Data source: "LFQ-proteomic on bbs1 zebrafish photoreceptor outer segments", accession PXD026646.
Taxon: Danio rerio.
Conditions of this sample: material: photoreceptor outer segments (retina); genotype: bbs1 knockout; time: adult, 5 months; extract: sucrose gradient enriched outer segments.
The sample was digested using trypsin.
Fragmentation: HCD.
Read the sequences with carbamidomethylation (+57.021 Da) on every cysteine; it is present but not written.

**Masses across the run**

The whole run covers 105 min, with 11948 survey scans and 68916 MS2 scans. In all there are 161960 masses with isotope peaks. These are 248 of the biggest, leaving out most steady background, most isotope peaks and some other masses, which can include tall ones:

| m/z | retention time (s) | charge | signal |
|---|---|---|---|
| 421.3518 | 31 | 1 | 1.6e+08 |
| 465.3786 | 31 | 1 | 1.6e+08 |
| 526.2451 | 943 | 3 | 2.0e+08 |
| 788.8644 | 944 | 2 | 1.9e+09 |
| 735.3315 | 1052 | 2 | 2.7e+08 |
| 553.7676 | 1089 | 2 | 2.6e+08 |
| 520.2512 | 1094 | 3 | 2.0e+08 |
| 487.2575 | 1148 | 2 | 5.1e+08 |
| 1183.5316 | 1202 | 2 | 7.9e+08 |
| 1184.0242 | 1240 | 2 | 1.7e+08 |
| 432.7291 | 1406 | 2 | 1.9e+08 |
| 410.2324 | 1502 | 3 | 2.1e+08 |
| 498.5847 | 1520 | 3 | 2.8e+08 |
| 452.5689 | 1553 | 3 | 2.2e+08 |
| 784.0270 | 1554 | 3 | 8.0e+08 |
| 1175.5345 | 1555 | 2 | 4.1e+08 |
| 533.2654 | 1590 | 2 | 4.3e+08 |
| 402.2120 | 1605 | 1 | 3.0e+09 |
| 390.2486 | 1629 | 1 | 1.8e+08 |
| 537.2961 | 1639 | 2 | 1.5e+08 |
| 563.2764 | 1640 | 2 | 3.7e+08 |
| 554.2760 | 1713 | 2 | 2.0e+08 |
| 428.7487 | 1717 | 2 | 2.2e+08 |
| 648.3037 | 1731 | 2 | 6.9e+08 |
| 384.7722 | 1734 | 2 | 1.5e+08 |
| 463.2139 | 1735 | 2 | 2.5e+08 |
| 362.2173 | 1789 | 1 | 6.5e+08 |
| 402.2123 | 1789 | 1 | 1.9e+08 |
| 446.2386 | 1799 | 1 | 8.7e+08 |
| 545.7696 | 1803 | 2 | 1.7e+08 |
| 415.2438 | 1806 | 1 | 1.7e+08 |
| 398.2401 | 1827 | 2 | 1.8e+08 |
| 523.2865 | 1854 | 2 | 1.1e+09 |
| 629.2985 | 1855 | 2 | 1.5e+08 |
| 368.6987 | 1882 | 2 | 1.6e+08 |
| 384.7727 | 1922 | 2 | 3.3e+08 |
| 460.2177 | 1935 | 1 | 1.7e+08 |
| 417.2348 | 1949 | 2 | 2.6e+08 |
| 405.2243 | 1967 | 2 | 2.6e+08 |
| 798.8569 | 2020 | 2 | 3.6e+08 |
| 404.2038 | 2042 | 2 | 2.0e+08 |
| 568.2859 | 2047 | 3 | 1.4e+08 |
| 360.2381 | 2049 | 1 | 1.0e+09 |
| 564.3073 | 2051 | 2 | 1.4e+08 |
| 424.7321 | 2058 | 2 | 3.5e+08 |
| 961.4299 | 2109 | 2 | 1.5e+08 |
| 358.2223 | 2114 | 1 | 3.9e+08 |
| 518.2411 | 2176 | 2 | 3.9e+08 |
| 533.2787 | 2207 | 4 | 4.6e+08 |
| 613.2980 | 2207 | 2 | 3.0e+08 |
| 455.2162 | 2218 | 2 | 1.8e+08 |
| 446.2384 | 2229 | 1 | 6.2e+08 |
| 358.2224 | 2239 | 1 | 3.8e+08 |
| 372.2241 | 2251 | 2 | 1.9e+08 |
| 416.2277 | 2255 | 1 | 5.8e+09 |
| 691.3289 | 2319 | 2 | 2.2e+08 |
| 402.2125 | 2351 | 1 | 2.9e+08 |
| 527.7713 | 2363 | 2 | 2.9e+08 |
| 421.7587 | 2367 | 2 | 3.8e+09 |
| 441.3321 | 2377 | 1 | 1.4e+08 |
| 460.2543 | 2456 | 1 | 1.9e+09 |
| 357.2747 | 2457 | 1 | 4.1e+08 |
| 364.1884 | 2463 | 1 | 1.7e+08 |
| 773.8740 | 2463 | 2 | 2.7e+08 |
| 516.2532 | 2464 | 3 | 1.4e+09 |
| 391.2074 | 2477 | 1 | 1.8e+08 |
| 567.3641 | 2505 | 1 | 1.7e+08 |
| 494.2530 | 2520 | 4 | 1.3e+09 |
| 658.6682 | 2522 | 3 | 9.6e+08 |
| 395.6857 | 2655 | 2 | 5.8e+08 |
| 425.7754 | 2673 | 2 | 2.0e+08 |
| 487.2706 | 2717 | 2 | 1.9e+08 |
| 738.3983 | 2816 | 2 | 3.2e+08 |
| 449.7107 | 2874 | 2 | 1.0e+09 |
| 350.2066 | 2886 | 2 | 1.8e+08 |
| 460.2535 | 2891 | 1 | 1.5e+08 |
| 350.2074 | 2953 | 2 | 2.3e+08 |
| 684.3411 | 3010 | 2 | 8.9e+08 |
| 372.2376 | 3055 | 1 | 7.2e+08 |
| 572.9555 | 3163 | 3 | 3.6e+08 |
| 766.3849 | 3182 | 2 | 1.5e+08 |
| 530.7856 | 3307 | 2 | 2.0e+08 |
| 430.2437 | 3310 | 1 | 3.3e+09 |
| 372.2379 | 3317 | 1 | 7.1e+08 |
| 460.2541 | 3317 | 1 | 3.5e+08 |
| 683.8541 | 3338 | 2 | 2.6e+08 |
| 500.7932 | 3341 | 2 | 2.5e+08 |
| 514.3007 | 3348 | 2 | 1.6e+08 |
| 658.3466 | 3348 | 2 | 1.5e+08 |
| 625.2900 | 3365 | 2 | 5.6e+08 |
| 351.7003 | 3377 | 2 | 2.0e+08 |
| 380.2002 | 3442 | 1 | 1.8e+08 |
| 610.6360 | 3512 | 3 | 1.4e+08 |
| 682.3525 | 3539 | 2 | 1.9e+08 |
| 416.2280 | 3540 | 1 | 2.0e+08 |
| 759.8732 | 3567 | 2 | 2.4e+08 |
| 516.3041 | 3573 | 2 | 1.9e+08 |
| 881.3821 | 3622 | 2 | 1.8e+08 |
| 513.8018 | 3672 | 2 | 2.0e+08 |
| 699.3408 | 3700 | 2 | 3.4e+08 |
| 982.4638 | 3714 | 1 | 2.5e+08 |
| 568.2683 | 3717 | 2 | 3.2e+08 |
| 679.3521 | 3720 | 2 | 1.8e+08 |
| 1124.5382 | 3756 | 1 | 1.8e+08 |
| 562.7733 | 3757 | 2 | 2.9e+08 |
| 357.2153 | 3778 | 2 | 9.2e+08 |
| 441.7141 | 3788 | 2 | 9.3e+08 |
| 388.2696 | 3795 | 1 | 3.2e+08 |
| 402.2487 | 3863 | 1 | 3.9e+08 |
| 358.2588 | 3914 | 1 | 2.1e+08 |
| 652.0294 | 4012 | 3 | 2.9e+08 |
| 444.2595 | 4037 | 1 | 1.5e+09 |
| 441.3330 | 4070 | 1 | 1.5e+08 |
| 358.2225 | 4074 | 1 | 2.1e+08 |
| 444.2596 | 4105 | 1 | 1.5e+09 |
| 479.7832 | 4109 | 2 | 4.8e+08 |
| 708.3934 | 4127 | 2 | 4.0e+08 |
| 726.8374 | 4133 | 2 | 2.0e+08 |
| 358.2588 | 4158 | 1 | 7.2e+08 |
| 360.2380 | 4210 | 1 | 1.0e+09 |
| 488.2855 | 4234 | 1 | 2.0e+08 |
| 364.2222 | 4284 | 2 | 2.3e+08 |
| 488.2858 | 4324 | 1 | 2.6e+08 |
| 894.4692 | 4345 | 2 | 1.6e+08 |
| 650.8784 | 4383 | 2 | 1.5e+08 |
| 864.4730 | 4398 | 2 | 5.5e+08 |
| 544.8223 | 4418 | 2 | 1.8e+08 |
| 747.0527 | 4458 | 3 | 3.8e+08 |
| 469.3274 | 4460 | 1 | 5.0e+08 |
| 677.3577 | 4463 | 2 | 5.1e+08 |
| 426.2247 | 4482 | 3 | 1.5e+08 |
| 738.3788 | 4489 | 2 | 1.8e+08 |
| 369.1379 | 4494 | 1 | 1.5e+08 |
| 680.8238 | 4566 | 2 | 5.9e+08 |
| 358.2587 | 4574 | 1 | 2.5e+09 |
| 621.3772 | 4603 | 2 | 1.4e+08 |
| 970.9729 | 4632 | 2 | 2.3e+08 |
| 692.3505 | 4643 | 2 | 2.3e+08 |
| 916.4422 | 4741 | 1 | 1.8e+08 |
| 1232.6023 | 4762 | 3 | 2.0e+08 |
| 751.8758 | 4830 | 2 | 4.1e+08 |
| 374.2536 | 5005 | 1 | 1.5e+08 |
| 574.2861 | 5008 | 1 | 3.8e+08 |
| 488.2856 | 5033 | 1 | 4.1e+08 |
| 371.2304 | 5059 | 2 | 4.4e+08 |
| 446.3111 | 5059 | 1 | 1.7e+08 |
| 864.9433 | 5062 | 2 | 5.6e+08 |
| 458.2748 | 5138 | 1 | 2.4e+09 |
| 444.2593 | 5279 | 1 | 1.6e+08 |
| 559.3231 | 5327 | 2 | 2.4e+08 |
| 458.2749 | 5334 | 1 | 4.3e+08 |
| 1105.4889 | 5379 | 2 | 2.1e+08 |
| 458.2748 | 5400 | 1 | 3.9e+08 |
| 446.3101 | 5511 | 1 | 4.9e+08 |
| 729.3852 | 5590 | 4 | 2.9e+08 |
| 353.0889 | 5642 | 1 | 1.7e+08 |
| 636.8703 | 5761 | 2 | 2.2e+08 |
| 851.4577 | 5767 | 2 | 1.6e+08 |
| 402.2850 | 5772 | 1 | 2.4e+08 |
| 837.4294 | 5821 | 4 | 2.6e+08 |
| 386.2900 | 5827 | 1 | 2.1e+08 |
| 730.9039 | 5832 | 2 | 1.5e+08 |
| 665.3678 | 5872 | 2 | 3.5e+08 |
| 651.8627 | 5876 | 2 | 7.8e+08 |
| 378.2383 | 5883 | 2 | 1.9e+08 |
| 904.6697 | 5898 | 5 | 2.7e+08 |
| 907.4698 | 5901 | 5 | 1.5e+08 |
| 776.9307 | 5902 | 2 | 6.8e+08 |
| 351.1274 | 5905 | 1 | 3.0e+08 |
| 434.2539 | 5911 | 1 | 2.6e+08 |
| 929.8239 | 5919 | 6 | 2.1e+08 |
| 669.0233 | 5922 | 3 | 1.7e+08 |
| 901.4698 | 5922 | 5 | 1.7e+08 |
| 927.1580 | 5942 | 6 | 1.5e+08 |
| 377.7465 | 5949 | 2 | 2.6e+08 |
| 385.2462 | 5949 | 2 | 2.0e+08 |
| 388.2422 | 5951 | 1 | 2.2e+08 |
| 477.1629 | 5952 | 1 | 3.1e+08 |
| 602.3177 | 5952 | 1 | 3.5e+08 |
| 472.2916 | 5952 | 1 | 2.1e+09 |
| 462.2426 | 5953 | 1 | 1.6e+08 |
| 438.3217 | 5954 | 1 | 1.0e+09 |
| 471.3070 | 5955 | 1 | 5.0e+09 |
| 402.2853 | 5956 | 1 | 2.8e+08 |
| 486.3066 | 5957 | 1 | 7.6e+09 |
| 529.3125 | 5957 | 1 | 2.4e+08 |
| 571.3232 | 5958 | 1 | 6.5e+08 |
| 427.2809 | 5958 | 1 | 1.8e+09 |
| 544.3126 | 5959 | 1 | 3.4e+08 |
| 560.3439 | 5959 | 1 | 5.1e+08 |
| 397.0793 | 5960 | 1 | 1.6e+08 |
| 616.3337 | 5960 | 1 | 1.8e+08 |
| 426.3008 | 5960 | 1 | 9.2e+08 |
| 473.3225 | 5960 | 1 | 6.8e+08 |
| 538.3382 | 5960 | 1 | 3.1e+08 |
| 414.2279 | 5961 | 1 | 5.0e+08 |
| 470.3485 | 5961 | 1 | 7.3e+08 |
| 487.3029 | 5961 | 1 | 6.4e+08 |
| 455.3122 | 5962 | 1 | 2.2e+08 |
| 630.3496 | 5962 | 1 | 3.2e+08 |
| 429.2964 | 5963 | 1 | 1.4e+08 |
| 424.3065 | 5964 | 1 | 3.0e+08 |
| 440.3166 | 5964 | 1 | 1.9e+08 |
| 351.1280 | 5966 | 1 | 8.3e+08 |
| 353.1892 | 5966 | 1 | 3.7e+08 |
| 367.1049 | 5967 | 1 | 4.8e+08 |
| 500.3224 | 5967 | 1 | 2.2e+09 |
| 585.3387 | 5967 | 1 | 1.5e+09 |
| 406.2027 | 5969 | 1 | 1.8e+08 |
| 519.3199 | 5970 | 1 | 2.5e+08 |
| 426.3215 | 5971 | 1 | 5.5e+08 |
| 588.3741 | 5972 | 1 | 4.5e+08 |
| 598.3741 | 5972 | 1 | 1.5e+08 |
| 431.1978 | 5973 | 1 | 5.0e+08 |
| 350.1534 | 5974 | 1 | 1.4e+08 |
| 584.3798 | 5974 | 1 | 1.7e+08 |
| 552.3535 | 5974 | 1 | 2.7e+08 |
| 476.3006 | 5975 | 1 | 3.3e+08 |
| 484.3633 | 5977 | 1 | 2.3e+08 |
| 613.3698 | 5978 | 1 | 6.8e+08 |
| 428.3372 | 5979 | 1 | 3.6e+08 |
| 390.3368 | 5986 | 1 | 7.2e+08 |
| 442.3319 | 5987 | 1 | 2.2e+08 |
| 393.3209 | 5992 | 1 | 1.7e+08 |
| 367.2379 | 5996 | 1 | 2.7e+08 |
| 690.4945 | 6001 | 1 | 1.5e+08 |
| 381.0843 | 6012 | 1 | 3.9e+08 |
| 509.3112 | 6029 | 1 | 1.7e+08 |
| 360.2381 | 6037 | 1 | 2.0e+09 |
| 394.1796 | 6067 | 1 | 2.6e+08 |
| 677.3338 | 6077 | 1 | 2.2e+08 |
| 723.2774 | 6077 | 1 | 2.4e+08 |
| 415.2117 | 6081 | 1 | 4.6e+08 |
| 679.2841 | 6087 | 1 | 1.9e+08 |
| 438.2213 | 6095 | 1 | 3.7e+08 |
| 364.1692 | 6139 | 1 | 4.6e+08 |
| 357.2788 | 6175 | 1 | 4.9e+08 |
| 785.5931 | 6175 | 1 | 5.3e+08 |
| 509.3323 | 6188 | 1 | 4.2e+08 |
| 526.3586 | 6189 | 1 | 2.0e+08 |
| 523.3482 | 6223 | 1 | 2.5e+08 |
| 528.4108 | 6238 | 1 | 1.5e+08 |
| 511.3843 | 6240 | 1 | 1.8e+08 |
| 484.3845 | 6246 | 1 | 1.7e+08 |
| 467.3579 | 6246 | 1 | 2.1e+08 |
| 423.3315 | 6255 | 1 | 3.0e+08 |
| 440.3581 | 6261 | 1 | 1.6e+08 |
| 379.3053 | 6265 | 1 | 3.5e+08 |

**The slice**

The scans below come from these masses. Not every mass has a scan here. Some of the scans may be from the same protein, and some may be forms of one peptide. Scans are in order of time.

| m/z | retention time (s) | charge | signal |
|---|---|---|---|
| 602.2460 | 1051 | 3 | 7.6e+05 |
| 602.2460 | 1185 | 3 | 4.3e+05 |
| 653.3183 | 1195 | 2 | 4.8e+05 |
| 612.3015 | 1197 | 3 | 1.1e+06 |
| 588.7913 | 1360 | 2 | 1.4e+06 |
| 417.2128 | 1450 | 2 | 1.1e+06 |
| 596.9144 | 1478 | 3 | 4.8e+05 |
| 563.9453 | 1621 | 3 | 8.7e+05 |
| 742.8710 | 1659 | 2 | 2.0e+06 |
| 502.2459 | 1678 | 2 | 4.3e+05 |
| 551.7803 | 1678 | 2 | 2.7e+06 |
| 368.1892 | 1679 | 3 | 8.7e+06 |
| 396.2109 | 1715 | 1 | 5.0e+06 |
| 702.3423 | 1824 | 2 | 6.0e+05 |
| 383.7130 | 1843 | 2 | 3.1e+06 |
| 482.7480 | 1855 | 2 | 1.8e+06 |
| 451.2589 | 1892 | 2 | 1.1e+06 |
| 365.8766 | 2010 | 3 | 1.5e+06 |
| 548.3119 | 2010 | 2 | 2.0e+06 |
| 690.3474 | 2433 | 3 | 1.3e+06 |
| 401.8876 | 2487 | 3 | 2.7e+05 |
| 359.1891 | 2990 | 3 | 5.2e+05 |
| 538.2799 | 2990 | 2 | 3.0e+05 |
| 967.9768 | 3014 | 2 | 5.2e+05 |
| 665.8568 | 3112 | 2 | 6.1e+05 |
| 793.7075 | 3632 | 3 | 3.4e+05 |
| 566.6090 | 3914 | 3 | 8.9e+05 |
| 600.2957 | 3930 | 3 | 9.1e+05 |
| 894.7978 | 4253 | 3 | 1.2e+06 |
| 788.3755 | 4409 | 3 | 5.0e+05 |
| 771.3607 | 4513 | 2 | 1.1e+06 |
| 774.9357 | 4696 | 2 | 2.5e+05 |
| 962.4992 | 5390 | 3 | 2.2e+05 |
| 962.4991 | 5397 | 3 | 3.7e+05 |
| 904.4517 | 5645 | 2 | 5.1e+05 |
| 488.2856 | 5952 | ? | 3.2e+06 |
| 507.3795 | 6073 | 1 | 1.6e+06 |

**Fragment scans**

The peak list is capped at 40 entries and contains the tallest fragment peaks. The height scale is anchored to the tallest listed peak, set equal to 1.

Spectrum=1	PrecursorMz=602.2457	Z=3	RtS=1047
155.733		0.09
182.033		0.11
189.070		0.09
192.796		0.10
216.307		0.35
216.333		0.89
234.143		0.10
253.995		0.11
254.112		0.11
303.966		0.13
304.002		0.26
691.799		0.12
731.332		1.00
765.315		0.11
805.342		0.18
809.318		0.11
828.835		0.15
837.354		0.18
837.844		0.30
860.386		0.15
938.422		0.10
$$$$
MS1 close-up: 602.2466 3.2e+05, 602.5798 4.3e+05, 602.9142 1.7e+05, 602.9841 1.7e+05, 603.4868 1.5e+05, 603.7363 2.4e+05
Possible identities:
* MGSM(ox)DNVGHEPGDNNSK | very likely, 85%
Protein: Microtubule-associated protein (map4l, E7FBI2)
Interpreted peaks: 234.143 = y2, 731.332 = y7, 860.386 = y8, 691.799 = y13(2+), 765.315 = y14(2+), 837.354 = y16(2+), 189.070 = b2, 805.342 = y16-CH4SO(2+), 828.835 = y16-NH3(2+)

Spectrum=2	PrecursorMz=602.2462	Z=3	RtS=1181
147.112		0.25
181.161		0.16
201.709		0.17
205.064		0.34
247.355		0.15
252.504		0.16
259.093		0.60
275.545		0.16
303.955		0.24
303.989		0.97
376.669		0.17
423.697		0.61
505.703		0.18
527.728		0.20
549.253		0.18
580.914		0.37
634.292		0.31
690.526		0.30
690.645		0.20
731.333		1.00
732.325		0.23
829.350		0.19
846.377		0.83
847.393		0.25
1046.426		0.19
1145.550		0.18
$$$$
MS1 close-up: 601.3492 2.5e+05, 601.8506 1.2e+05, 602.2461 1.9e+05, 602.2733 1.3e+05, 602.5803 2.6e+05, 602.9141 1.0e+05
Possible identities:
* M(ox)GSMDNVGHEPGDNNSK | very likely, 85%
Protein: Microtubule-associated protein (map4l, E7FBI2)
Interpreted peaks: 147.112 = y1, 731.333 = y7, 527.728 = y10(2+), 634.292 = y12(2+), 829.350 = y16(2+), 205.064 = b2, 580.914 = p-CH4SO(3+)

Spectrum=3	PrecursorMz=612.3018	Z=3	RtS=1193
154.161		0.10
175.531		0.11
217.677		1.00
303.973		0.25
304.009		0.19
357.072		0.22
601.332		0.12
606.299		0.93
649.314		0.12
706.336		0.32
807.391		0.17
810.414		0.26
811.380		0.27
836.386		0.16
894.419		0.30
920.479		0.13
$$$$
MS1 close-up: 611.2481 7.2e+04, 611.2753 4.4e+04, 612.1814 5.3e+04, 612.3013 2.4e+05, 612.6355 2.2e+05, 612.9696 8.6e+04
Possible identities:
* QSSARPNSLSTGDSAGATK | very likely, 90%
Protein: Microtubule-associated protein (map4l, E7FBI2)
Interpreted peaks: 649.314 = y7, 706.336 = y8, 807.391 = y9, 894.419 = y10, 810.414 = y17(2+), 811.380 = b8-NH3, 836.386 = b18-NH3(2+), 606.299 = p-H2O(3+)

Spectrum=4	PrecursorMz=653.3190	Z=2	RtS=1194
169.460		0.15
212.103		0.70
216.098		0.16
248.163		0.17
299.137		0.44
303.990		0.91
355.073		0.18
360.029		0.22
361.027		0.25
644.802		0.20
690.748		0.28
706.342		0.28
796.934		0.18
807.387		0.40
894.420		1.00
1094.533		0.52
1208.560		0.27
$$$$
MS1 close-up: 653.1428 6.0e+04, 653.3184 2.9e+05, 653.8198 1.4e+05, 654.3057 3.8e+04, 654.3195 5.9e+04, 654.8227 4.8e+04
Against scan 3, this peptide measures about 529.26 Da lighter. Recurring here: that scan's y8, y9 and y10.
Possible identities:
* PNSLSTGDSAGATK | near certain, 99%
Protein: Microtubule-associated protein (map4l, E7FBI2)
Interpreted peaks: 248.163 = y2, 706.342 = y8, 807.387 = y9, 894.420 = y10, 1094.533 = y12, 1208.560 = y13, 212.103 = b2, 299.137 = b3, 644.802 = p-NH3(2+), 216.098 = SAG internal

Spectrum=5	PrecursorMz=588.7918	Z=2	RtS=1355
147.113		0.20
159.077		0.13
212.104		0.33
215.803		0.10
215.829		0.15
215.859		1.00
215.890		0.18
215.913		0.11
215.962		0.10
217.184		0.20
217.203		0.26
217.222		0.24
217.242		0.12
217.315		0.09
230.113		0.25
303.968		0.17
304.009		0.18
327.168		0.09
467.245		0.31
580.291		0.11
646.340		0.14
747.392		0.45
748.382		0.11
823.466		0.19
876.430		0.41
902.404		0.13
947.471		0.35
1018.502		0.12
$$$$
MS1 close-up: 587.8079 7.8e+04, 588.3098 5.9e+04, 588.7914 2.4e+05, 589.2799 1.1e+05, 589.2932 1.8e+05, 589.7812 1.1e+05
Possible identities:
* ASAAETQEELK | near certain, 99%
Protein: Coiled-coil-helix-coiled-coil-helix domain containing 6b isoform X1 (chchd6b, A0A8M2BFY9)
Interpreted peaks: 147.113 = y1, 646.340 = y5, 747.392 = y6, 876.430 = y7, 947.471 = y8, 1018.502 = y9, 159.077 = b2, 230.113 = b3, 212.104 = b3-H2O

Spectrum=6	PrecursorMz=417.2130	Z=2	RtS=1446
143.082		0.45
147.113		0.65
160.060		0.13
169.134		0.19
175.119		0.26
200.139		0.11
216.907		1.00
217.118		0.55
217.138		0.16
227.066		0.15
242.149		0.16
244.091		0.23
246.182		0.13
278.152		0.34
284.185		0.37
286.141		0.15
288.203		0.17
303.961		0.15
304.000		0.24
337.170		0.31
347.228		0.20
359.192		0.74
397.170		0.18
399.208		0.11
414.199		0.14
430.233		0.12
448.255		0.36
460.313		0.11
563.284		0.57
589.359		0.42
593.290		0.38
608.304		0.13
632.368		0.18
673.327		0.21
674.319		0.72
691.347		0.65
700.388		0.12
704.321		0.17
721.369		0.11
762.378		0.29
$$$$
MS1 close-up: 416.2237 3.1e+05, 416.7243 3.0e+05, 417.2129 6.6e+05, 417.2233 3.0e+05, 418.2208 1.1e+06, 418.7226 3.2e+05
Possible identities:
* AAQDGLMK | near certain, 99%
Protein: Microtubule-associated protein (map4l, E7FBI2)
Interpreted peaks: 147.113 = y1, 278.152 = y2, 448.255 = y4, 563.284 = y5, 691.347 = y6, 762.378 = y7, 143.082 = b2, 673.327 = y6-H2O, 674.319 = y6-NH3, 337.170 = y6-H2O(2+), 286.141 = DGL internal, 414.199 = QDGL internal

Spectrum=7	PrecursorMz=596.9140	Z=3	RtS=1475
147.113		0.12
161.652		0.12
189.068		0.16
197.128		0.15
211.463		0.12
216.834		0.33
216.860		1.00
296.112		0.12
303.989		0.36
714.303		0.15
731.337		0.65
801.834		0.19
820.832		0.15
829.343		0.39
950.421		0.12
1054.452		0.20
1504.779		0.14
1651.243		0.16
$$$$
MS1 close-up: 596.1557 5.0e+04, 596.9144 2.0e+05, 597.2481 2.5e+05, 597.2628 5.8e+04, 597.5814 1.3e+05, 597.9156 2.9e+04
Against scan 1, this peptide measures about 16.00 Da lighter. The peaks in common include scan 1's b2 and y7. Moved by the same mass, divided by the ion's charge: scan 1's y16(2+) to 829.343.
Possible identities:
* MGSMDNVGHEPGDNNSK | very likely, 90%
Protein: Microtubule-associated protein (map4l, E7FBI2)
Interpreted peaks: 147.113 = y1, 731.337 = y7, 1054.452 = y10, 829.343 = y16(2+), 189.068 = b2, 714.303 = y7-NH3, 820.832 = y16-NH3(2+)

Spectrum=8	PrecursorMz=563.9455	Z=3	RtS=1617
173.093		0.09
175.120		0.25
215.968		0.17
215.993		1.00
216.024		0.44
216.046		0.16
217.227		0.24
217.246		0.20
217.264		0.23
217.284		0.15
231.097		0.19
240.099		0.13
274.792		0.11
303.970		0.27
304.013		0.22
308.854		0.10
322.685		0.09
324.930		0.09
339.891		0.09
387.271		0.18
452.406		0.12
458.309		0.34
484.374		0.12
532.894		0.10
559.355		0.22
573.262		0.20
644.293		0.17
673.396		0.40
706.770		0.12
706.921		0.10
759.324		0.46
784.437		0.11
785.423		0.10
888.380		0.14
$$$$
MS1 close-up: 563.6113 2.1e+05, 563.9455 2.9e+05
Possible identities:
* ERESAADEQNTAVLR picked at isotope +1 | near certain, 99%
Protein: Coiled-coil-helix-coiled-coil-helix domain containing 6b isoform X1 (chchd6b, A0A8M2BFY9)
Interpreted peaks: 175.120 = y1, 387.271 = y3, 458.309 = y4, 559.355 = y5, 673.396 = y6, 573.262 = b5, 644.293 = b6, 759.324 = b7, 888.380 = b8, 784.437 = y7-NH3

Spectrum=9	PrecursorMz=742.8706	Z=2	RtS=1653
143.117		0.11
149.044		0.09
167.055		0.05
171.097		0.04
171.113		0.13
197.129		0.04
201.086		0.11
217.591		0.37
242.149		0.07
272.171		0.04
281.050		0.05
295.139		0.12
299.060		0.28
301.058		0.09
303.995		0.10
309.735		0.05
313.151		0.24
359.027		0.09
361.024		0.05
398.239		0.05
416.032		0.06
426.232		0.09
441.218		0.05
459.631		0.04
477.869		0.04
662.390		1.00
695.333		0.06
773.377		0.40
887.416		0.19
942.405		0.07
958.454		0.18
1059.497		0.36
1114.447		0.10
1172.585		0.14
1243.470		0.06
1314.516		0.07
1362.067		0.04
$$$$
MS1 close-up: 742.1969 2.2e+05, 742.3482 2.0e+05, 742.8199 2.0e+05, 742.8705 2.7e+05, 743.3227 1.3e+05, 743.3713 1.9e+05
Possible identities:
* PSQITANPSETSPR | very likely, 90%
Protein: Microtubule-associated protein (map4l, E7FBI2)
Interpreted peaks: 272.171 = y2, 773.377 = y7, 887.416 = y8, 958.454 = y9, 1059.497 = y10, 1172.585 = y11, 313.151 = b3, 426.232 = b4, 295.139 = b3-H2O, 695.333 = b7-NH3, 398.239 = a4

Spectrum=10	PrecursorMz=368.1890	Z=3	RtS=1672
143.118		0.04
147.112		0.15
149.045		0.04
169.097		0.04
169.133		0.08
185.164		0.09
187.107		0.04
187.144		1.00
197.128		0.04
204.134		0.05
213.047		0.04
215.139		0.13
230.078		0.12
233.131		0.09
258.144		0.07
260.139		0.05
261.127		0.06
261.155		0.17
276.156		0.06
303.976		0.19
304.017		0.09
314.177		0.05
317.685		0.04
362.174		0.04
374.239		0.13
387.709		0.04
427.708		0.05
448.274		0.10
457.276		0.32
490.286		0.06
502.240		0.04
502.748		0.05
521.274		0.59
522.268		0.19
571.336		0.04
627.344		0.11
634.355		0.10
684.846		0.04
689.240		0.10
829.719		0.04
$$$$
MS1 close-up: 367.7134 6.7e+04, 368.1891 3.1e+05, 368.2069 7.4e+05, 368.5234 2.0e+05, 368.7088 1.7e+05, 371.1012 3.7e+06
Possible identities:
* VDNFHTIEK | very likely, 90%
Protein: Microtubule-associated protein (map4l, E7FBI2)
Interpreted peaks: 147.112 = y1, 276.156 = y2, 490.286 = y4, 627.344 = y5, 314.177 = y5(2+), 387.709 = y6(2+), 502.240 = y8(2+), 258.144 = y2-H2O, 187.107 = a2
Probable co-eluting peptide: TIM(ox)IGGK/2 at m/z 368.21, with 204.134 = y2, 215.139 = b2, 261.155 = y3, 362.174 = b3, 374.239 = y4, 521.274 = y5, 634.355 = y6

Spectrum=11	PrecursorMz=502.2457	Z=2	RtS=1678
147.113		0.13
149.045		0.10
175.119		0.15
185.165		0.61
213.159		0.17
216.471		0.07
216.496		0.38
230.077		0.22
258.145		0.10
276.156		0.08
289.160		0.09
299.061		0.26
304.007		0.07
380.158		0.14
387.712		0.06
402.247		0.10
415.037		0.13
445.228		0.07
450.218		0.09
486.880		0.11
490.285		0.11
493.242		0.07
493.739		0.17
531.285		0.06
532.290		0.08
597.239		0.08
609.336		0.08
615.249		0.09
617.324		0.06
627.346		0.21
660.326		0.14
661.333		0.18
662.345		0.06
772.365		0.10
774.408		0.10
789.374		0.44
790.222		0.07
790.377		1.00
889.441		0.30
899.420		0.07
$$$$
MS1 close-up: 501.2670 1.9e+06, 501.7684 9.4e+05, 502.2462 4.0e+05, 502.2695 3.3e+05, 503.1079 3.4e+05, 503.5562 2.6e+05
Relative to scan 10, the neutral mass is about 99.07 Da lighter. The two peak together, so the shorter may have broken off the longer in the ion source. Recurring here: scan 10's y1, y2, y4, y5 and y6(2+).
Possible identities:
* DNFHTIEK | near certain, 98%
Protein: Microtubule-associated protein (map4l, E7FBI2)
Interpreted peaks: 147.113 = y1, 276.156 = y2, 490.285 = y4, 627.346 = y5, 774.408 = y6, 387.712 = y6(2+), 230.077 = b2, 615.249 = b5, 258.145 = y2-H2O, 609.336 = y5-H2O, 597.239 = b5-H2O, 493.242 = p-H2O(2+), 493.739 = p-NH3(2+)

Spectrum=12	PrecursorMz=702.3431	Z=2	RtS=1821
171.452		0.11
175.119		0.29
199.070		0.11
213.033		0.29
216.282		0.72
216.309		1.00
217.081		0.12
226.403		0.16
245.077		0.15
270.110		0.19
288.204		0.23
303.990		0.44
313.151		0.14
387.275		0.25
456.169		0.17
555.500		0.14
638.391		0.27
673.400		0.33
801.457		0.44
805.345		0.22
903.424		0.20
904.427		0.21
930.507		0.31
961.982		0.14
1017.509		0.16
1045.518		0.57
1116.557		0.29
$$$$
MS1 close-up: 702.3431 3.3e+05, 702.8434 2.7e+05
Possible identities:
* ESAADEQNTAVLR | near certain, 99%
Protein: Coiled-coil-helix-coiled-coil-helix domain containing 6b isoform X1 (chchd6b, A0A8M2BFY9)
Interpreted peaks: 175.119 = y1, 288.204 = y2, 387.275 = y3, 673.400 = y6, 801.457 = y7, 930.507 = y8, 1045.518 = y9, 1116.557 = y10, 217.081 = b2, 199.070 = b2-H2O, 270.110 = b3-H2O, 456.169 = b5-H2O, 245.077 = DE internal

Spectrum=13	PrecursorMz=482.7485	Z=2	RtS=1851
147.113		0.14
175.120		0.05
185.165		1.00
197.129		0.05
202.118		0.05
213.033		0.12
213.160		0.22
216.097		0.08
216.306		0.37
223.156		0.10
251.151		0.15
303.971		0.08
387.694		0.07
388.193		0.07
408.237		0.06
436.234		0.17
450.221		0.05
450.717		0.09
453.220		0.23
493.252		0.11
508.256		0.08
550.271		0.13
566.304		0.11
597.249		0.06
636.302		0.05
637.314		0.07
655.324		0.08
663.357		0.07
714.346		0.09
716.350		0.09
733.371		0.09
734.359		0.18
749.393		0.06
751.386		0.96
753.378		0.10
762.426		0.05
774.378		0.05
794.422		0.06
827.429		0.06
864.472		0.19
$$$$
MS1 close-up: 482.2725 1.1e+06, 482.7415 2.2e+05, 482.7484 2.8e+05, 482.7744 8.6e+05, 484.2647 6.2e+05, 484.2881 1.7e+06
Possible identities:
* HLEQFYK | very likely, 90%
Protein: Coiled-coil-helix-coiled-coil-helix domain containing 6b isoform X1 (chchd6b, A0A8M2BFY9)
Interpreted peaks: 147.113 = y1, 714.346 = y5, 827.429 = y6, 251.151 = b2, 508.256 = b4, 655.324 = b5, 637.314 = b5-H2O, 223.156 = a2

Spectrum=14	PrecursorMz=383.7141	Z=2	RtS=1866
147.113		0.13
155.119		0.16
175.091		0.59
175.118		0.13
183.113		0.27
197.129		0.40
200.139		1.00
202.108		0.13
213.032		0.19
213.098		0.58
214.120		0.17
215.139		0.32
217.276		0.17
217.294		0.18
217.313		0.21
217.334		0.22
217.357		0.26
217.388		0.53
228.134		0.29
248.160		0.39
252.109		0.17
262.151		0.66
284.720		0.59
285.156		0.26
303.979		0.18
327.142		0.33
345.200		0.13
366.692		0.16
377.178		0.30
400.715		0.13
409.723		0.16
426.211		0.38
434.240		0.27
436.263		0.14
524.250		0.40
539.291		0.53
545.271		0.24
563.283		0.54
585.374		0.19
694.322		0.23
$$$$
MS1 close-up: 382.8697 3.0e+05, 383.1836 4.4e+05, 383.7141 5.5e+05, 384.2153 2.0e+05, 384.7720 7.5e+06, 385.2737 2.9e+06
Possible identities:
* NLLVNHG | very likely, 90%
Protein: Coiled-coil-helix-coiled-coil-helix domain containing 6b isoform X1 (chchd6b, A0A8M2BFY9)
Interpreted peaks: 213.098 = y2, 327.142 = y3, 426.211 = y4, 539.291 = y5, 228.134 = b2, 200.139 = a2

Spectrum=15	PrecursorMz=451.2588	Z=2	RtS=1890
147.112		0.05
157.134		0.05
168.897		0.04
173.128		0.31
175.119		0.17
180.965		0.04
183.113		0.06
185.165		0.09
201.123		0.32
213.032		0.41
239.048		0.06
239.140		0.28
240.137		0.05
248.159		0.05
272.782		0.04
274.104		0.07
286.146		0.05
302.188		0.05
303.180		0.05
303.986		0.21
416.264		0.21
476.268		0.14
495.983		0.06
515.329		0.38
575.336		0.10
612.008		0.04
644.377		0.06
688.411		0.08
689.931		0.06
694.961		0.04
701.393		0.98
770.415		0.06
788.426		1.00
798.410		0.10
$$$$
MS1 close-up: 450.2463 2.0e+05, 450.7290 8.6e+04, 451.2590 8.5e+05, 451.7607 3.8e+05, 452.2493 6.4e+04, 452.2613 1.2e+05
Possible identities:
* LSGEVLQR | near certain, 99%
Protein: Coiled-coil-helix-coiled-coil-helix domain containing 6b isoform X1 (chchd6b, A0A8M2BFY9)
Interpreted peaks: 175.119 = y1, 303.180 = y2, 416.264 = y3, 515.329 = y4, 644.377 = y5, 701.393 = y6, 788.426 = y7, 201.123 = b2, 770.415 = y7-H2O, 183.113 = b2-H2O, 240.137 = b3-H2O, 173.128 = a2, 274.104 = SGE internal

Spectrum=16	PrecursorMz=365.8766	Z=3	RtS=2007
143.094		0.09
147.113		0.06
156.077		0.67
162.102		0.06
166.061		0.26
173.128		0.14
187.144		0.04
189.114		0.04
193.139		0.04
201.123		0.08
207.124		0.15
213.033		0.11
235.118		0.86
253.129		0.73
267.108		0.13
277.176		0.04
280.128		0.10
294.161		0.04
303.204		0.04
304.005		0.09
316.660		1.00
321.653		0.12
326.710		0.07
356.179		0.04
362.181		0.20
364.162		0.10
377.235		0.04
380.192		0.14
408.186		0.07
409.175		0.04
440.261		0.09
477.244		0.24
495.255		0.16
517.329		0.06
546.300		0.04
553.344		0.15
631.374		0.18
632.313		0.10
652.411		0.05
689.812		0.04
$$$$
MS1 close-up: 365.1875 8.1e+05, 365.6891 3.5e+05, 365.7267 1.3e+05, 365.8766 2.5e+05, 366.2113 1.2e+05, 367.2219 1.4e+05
Possible identities:
* ENVTVLHGVK | very likely, 90%
Protein: Coiled-coil-helix-coiled-coil-helix domain containing 6b isoform X1 (chchd6b, A0A8M2BFY9)
Interpreted peaks: 147.113 = y1, 303.204 = y3, 440.261 = y4, 553.344 = y5, 277.176 = y5(2+), 652.411 = y6, 326.710 = y6(2+), 377.235 = y7(2+)

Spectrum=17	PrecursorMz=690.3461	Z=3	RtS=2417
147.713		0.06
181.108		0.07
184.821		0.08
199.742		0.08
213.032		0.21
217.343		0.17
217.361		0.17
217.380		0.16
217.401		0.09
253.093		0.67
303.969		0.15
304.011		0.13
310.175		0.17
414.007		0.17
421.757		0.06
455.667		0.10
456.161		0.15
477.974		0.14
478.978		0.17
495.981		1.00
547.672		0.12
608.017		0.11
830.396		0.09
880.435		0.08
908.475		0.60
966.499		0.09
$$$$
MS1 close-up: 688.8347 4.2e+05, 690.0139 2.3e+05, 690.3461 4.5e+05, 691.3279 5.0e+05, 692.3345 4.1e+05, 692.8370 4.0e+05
Possible identities:
* HDPQGEIRPSPPGQYVYK picked at isotope +1 | toss-up, 60%
Protein: Microtubule-associated protein (map4l, E7FBI2), if the peptide is right
Interpreted peaks: 310.175 = y2, 908.475 = y16(2+), 253.093 = b2, 830.396 = b15(2+)

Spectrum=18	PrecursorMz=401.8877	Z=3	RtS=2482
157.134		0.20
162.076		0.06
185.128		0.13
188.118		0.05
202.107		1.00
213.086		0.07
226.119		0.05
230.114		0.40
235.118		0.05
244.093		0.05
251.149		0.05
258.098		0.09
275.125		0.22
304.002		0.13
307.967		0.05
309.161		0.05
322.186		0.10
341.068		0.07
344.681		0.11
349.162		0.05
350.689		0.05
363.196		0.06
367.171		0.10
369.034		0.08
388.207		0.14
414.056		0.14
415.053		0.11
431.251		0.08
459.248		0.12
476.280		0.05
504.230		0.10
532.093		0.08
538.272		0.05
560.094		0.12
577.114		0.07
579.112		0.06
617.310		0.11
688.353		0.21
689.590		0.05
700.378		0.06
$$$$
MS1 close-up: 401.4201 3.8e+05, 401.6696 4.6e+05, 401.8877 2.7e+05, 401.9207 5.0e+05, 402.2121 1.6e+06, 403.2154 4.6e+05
Possible identities:
* KLDFSHITSR | very likely, 90%
Protein: Microtubule-associated protein (map4l, E7FBI2)
Interpreted peaks: 363.196 = y3, 476.280 = y4, 700.378 = y6, 350.689 = y6(2+), 538.272 = y9(2+), 459.248 = y4-NH3

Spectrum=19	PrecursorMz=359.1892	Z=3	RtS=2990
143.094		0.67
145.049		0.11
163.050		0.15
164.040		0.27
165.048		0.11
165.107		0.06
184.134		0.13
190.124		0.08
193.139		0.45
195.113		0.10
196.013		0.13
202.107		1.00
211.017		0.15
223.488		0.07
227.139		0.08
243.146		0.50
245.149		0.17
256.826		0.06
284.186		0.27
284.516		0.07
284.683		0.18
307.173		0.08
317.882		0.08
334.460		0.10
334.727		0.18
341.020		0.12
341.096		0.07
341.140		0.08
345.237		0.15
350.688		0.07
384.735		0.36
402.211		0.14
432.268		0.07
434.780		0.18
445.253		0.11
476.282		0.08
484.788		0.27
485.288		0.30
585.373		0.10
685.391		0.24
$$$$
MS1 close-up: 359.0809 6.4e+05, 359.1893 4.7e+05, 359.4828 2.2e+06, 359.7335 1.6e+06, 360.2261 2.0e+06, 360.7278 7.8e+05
Possible identities:
* LDFSHITSR | very likely, 90%
Protein: Microtubule-associated protein (map4l, E7FBI2)
Interpreted peaks: 476.282 = y4, 307.173 = y5(2+), 350.688 = y6(2+)

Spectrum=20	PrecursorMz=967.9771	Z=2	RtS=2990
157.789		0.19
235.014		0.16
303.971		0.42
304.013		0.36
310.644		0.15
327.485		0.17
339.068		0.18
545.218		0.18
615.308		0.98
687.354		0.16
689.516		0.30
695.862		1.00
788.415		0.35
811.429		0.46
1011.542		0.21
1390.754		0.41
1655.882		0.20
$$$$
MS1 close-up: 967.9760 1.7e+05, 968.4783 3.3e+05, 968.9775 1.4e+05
Possible identities:
* SEGSPSPPANSLPVPAGN(deam)GAK | toss-up, 45%
Protein: Microtubule-associated protein (map4l, E7FBI2), if the peptide is right
Interpreted peaks: 615.308 = y7, 811.429 = y9, 1011.542 = y11, 695.862 = y15(2+), 545.218 = b6, 687.354 = y15-NH3(2+)

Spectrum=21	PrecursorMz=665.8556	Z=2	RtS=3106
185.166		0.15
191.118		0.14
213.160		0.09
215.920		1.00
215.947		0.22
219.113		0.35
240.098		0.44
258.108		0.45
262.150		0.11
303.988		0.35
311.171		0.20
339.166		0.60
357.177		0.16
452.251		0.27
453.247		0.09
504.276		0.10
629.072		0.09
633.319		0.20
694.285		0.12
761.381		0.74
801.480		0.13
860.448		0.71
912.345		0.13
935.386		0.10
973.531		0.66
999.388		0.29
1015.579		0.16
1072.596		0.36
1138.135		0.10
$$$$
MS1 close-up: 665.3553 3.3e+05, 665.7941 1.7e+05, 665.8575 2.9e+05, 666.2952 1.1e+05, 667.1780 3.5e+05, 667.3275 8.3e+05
Possible identities:
* EQVLVQEELSR picked at isotope +1 | near certain, 99%
Protein: Coiled-coil-helix-coiled-coil-helix domain containing 6b isoform X1 (chchd6b, A0A8M2BFY9)
Interpreted peaks: 262.150 = y2, 504.276 = y4, 633.319 = y5, 761.381 = y6, 860.448 = y7, 973.531 = y8, 1072.596 = y9, 258.108 = b2, 357.177 = b3, 240.098 = b2-H2O, 339.166 = b3-H2O, 452.251 = b4-H2O, 185.166 = VL-CO internal, 213.160 = VL internal

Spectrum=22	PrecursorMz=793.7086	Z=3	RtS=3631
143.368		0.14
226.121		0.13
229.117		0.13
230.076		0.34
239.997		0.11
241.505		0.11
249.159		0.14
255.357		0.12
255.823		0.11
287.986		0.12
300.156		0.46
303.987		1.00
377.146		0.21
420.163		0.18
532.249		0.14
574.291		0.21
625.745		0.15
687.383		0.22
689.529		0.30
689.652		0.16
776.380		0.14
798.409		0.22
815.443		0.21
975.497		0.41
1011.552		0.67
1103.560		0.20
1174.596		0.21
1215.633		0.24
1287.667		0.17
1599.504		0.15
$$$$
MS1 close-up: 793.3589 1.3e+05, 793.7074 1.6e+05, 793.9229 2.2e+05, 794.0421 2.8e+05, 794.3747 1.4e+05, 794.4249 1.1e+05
Possible identities:
* NDFQSGPASM(ox)IGM(ox)PVQLGNQQK | very likely, 90%
Protein: Microtubule-associated protein (map4l, E7FBI2)
Interpreted peaks: 574.291 = y5, 687.383 = y6, 815.443 = y7, 1011.552 = y9, 1215.633 = y11, 230.076 = b2, 377.146 = b3, 798.409 = y7-NH3, 226.121 = GPA internal

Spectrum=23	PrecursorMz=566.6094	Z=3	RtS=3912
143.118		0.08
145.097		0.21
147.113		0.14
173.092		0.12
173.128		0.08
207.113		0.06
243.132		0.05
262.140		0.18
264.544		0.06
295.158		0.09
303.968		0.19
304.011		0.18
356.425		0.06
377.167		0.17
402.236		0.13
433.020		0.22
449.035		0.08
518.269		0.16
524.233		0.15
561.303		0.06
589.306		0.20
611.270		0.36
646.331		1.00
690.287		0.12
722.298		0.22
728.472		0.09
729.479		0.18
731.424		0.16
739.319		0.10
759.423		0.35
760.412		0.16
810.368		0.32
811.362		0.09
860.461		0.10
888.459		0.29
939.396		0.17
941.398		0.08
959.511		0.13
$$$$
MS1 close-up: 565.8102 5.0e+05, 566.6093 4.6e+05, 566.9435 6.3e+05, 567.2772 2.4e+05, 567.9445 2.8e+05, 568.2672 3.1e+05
Possible identities:
* RDFVAGLEAQSFDDK | near certain, 99%
Protein: Microtubule-associated protein (map4l, E7FBI2)
Interpreted peaks: 147.113 = y1, 262.140 = y2, 377.167 = y3, 524.233 = y4, 611.270 = y5, 739.319 = y6, 810.368 = y7, 939.396 = y8, 518.269 = b4, 589.306 = b5, 295.158 = b5(2+), 646.331 = b6, 759.423 = b7, 888.459 = b8, 959.511 = b9, 722.298 = y6-NH3, 731.424 = a7, 860.461 = a8, 243.132 = LE internal

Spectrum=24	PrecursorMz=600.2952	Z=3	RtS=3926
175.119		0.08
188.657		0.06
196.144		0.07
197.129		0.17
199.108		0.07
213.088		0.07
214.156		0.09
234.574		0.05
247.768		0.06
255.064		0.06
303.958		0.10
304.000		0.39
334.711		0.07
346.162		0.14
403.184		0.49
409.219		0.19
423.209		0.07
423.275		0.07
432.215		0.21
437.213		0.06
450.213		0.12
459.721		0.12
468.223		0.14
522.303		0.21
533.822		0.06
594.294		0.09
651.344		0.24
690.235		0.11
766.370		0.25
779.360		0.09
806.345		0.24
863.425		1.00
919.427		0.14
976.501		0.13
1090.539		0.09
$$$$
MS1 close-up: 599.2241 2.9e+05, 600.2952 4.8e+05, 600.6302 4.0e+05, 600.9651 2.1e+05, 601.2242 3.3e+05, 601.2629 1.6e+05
Possible identities:
* QLNN(deam)THNLPDELSFR | toss-up, 45%
* QLN(deam)NTHNLPDELSFR | long shot, 35%
* QLNNTHN(deam)LPDELSFR | long shot, 5%
Protein: Coiled-coil-helix-coiled-coil-helix domain containing 6b isoform X1 (chchd6b, A0A8M2BFY9)
Interpreted peaks for the leading candidate: 175.119 = y1, 409.219 = y3, 522.303 = y4, 651.344 = y5, 766.370 = y6, 863.425 = y7, 432.215 = y7(2+), 976.501 = y8, 1090.539 = y9, 779.360 = y13(2+), 423.209 = y7-H2O(2+), 346.162 = b6-H2O(2+), 806.345 = b7-NH3, 403.184 = b7-H2O(2+), 919.427 = b8-NH3, 459.721 = b8-H2O(2+), 214.156 = a2, 594.294 = p-H2O(3+), 213.088 = PD internal

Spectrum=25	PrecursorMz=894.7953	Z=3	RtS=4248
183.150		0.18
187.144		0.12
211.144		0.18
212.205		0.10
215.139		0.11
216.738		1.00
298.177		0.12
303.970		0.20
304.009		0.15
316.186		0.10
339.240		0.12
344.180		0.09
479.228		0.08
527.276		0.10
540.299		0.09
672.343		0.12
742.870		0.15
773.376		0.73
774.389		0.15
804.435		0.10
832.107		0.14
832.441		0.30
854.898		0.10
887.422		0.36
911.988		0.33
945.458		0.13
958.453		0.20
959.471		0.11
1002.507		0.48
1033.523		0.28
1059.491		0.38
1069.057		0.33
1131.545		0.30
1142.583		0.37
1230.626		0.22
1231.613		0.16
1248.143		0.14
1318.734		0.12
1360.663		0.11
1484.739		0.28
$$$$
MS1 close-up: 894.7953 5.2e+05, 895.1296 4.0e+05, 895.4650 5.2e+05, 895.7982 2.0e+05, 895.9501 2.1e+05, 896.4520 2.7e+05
Against scan 9, the neutral mass is about 1197.64 Da heavier. The peaks in common include scan 9's y7, y8, y9 and y10.
Possible identities:
* TSPLFANEPLKPSQITANPSETSPR | very likely, 90%
Protein: Microtubule-associated protein (map4l, E7FBI2)
Interpreted peaks: 773.376 = y7, 887.422 = y8, 958.453 = y9, 1059.491 = y10, 1484.739 = y14, 742.870 = y14(2+), 911.988 = y17(2+), 1033.523 = y19(2+), 1069.057 = y20(2+), 1142.583 = y21(2+), 832.107 = y23(3+), 298.177 = SPL internal, 339.240 = PLK internal, 832.441 = y23(3+) isotope

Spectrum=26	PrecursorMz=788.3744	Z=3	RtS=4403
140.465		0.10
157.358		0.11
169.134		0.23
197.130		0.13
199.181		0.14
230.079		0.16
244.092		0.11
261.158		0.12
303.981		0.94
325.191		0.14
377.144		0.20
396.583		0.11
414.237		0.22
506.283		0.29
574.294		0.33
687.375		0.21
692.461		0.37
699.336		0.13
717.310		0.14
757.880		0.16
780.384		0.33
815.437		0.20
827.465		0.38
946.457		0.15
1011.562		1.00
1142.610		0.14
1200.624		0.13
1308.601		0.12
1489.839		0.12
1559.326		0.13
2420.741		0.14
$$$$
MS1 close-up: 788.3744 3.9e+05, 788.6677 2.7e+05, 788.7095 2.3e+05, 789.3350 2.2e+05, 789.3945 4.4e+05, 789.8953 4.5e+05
Against scan 22, this peptide measures about 16.00 Da lighter. Recurring here: scan 22's b2, b3, y5, y6, y7 and y9.
Possible identities:
* NDFQSGPASM(ox)IGMPVQLGNQQK | likely, 65%
* NDFQSGPASMIGM(ox)PVQLGNQQK | long shot, 25%
Same sequence; the site is what is uncertain.
Protein: Microtubule-associated protein (map4l, E7FBI2)
Interpreted peaks for the leading candidate: 574.294 = y5, 687.375 = y6, 815.437 = y7, 1011.562 = y9, 506.283 = y9(2+), 1142.610 = y10, 230.079 = b2, 377.144 = b3

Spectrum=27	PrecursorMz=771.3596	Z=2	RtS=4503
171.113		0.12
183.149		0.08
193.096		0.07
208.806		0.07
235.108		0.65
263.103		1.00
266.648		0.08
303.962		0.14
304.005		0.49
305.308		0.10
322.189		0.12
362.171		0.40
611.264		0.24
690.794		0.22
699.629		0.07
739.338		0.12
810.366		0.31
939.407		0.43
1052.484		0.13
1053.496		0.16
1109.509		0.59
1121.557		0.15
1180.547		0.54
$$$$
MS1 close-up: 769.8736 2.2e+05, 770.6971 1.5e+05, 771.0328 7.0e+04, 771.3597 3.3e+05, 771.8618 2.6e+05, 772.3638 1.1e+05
Relative to scan 23, this peptide measures about 156.10 Da lighter. Shared peaks include scan 23's y5, y7 and y8. Shifted by that mass: that scan's b4 to 362.171 (b3 here).
Possible identities:
* DFVAGLEAQSFDDK | near certain, 99%
Protein: Microtubule-associated protein (map4l, E7FBI2)
Interpreted peaks: 611.264 = y5, 810.366 = y7, 939.407 = y8, 1052.484 = y9, 1109.509 = y10, 1180.547 = y11, 263.103 = b2, 362.171 = b3, 235.108 = a2, 171.113 = VA internal, 1053.496 = y9 isotope

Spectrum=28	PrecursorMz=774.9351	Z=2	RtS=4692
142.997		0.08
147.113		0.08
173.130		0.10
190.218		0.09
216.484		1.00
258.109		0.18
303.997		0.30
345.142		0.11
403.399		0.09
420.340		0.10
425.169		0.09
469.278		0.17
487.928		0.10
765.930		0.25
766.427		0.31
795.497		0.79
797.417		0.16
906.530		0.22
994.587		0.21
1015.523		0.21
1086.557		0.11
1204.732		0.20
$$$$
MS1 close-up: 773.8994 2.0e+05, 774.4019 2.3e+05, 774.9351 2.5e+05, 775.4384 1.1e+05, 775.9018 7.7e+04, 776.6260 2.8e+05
Possible identities:
* QESPLAQPPLLEVK | very likely, 90%
Protein: Microtubule-associated protein (map4l, E7FBI2)
Interpreted peaks: 147.113 = y1, 795.497 = y7, 994.587 = y9, 1204.732 = y11, 258.109 = b2, 345.142 = b3, 906.530 = y8-NH3, 425.169 = b4-NH3, 765.930 = p-H2O(2+), 766.427 = p-NH3(2+)

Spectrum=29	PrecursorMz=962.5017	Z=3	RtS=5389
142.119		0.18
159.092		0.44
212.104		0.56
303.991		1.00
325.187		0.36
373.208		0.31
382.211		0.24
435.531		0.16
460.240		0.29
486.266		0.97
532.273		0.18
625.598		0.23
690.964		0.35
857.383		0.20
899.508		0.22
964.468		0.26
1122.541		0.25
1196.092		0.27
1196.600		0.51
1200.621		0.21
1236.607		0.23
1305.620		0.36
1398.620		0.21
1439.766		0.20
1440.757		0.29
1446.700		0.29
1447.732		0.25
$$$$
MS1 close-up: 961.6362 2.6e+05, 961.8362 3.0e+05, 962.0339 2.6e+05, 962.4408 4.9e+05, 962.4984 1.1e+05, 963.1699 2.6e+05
Possible identities:
* PNLGLPGIHPSDQLPLNSAYLSDPNQK | very likely, 90%
Protein: Microtubule-associated protein (map4l, E7FBI2)
Interpreted peaks: 486.266 = y4, 964.468 = y8, 1122.541 = y10, 1236.607 = y11, 1446.700 = y13, 1196.092 = y22(2+), 212.104 = b2, 325.187 = b3, 382.211 = b4, 899.508 = b9, 1439.766 = b14, 1200.621 = b23(2+), 1196.600 = y22(2+) isotope, 1440.757 = b14 isotope

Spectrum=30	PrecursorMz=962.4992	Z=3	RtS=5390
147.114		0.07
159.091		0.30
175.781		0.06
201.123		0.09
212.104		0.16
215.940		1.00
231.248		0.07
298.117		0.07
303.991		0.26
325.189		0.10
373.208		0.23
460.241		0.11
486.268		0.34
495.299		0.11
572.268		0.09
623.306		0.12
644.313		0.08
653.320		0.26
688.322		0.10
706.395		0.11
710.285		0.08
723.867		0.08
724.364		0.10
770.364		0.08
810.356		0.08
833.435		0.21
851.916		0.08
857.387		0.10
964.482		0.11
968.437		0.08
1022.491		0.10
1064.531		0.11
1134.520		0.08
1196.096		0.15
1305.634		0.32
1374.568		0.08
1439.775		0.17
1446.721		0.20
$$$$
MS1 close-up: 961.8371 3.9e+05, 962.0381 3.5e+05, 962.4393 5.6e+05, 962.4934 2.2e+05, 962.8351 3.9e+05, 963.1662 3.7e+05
Same precursor as scan 29 and at about the same time. Recurring here: that scan's b2, b3, b14, y4, y8, y13 and y22(2+).
Possible identities:
* PNLGLPGIHPSDQLPLNSAYLSDPNQK | very likely, 90%
Protein: Microtubule-associated protein (map4l, E7FBI2)
Interpreted peaks: 147.114 = y1, 486.268 = y4, 688.322 = y6, 964.482 = y8, 1446.721 = y13, 723.867 = y13(2+), 1196.096 = y22(2+), 212.104 = b2, 325.189 = b3, 495.299 = b5, 1439.775 = b14, 724.364 = y13(2+) isotope

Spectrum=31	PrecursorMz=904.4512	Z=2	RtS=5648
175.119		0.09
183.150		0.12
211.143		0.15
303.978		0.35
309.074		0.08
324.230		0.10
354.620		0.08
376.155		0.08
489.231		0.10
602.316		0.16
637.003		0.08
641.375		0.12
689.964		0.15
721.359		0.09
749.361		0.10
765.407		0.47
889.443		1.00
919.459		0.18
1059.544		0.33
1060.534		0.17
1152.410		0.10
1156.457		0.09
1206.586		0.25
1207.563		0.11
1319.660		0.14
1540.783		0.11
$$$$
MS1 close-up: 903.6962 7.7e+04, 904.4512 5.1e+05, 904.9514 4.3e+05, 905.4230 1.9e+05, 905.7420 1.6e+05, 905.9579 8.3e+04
Possible identities:
* YDPLLM(ox)GIPASENPFK | very likely, 90%
Protein: Guanine nucleotide-binding protein G(I)/G(S)/G(O) subunit gamma-12a isoform X1 (gng12a, A0AC58GMV8)
Interpreted peaks: 721.359 = y6, 889.443 = y8, 1059.544 = y10, 1206.586 = y11, 1319.660 = y12, 765.407 = y14(2+), 376.155 = b3, 489.231 = b4, 602.316 = b5, 749.361 = b6, 919.459 = b8, 183.150 = PL-CO internal, 211.143 = PL internal, 324.230 = PLL internal, 641.375 = PLLM(ox)GI internal

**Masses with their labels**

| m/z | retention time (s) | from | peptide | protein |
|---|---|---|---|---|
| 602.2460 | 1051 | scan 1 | MGSM(ox)DNVGHEPGDNNSK | map4l |
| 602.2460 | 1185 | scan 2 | M(ox)GSMDNVGHEPGDNNSK | map4l |
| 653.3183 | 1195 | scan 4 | PNSLSTGDSAGATK | map4l |
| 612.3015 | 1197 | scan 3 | QSSARPNSLSTGDSAGATK | map4l |
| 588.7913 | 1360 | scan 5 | ASAAETQEELK | chchd6b |
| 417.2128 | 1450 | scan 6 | AAQDGLMK | map4l |
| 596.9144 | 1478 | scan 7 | MGSMDNVGHEPGDNNSK | map4l |
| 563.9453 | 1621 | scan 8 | ERESAADEQNTAVLR picked at isotope +1 | chchd6b |
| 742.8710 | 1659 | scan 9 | PSQITANPSETSPR | map4l |
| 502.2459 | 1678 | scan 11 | DNFHTIEK | map4l |
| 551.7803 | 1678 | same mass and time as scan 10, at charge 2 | VDNFHTIEK | map4l |
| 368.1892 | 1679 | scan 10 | VDNFHTIEK | map4l |
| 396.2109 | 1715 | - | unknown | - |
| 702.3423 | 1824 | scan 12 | ESAADEQNTAVLR | chchd6b |
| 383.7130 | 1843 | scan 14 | NLLVNHG | chchd6b |
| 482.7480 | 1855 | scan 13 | HLEQFYK | chchd6b |
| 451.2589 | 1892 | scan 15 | LSGEVLQR | chchd6b |
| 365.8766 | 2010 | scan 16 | ENVTVLHGVK | chchd6b |
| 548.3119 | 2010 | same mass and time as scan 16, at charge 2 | ENVTVLHGVK | chchd6b |
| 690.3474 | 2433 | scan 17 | HDPQGEIRPSPPGQYVYK picked at isotope +1 (uncertain) | map4l, if the peptide is right |
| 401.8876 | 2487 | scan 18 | KLDFSHITSR | map4l |
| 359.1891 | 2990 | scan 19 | LDFSHITSR | map4l |
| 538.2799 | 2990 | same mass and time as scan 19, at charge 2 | LDFSHITSR | map4l |
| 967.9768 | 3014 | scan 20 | SEGSPSPPANSLPVPAGN(deam)GAK (only a guess) | map4l, if the peptide is right |
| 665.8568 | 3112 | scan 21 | EQVLVQEELSR picked at isotope +1 | chchd6b |
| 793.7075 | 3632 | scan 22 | NDFQSGPASM(ox)IGM(ox)PVQLGNQQK | map4l |
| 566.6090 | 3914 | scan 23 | RDFVAGLEAQSFDDK | map4l |
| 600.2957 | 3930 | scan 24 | QLNN(deam)THNLPDELSFR (uncertain) | chchd6b |
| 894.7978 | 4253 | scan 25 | TSPLFANEPLKPSQITANPSETSPR | map4l |
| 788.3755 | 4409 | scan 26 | NDFQSGPASM(ox)IGMPVQLGNQQK (site uncertain) | map4l |
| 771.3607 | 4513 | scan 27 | DFVAGLEAQSFDDK | map4l |
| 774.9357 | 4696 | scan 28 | QESPLAQPPLLEVK | map4l |
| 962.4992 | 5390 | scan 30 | PNLGLPGIHPSDQLPLNSAYLSDPNQK | map4l |
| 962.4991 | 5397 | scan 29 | PNLGLPGIHPSDQLPLNSAYLSDPNQK | map4l |
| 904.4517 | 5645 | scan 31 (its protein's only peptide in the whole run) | YDPLLM(ox)GIPASENPFK | gng12a (rests on one peptide) |
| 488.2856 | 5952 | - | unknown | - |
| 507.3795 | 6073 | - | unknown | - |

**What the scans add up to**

- Scans 1, 2, 3, 4, 6, 7, 9, 10, 11, 18, 19, 22, 23, 25, 26, 27, 28, 29 and 30: 15 peptides of Microtubule-associated protein (map4l, E7FBI2). These scans cover residues 16-38, 92-113, 155-179, 412-438, 532-545, 563-571, 693-711, 919-928 and 990-1006 of its 1067 residues. Scans 17 and 20 may belong here too.
- Scans 5, 8, 12, 13, 14, 15, 16, 21 and 24: 9 peptides of Coiled-coil-helix-coiled-coil-helix domain containing 6b isoform X1 (chchd6b, A0A8M2BFY9). These scans cover residues 19-36, 64-74, 80-90, 95-109, 115-129, 142-148 and 227-233 of its 233 residues.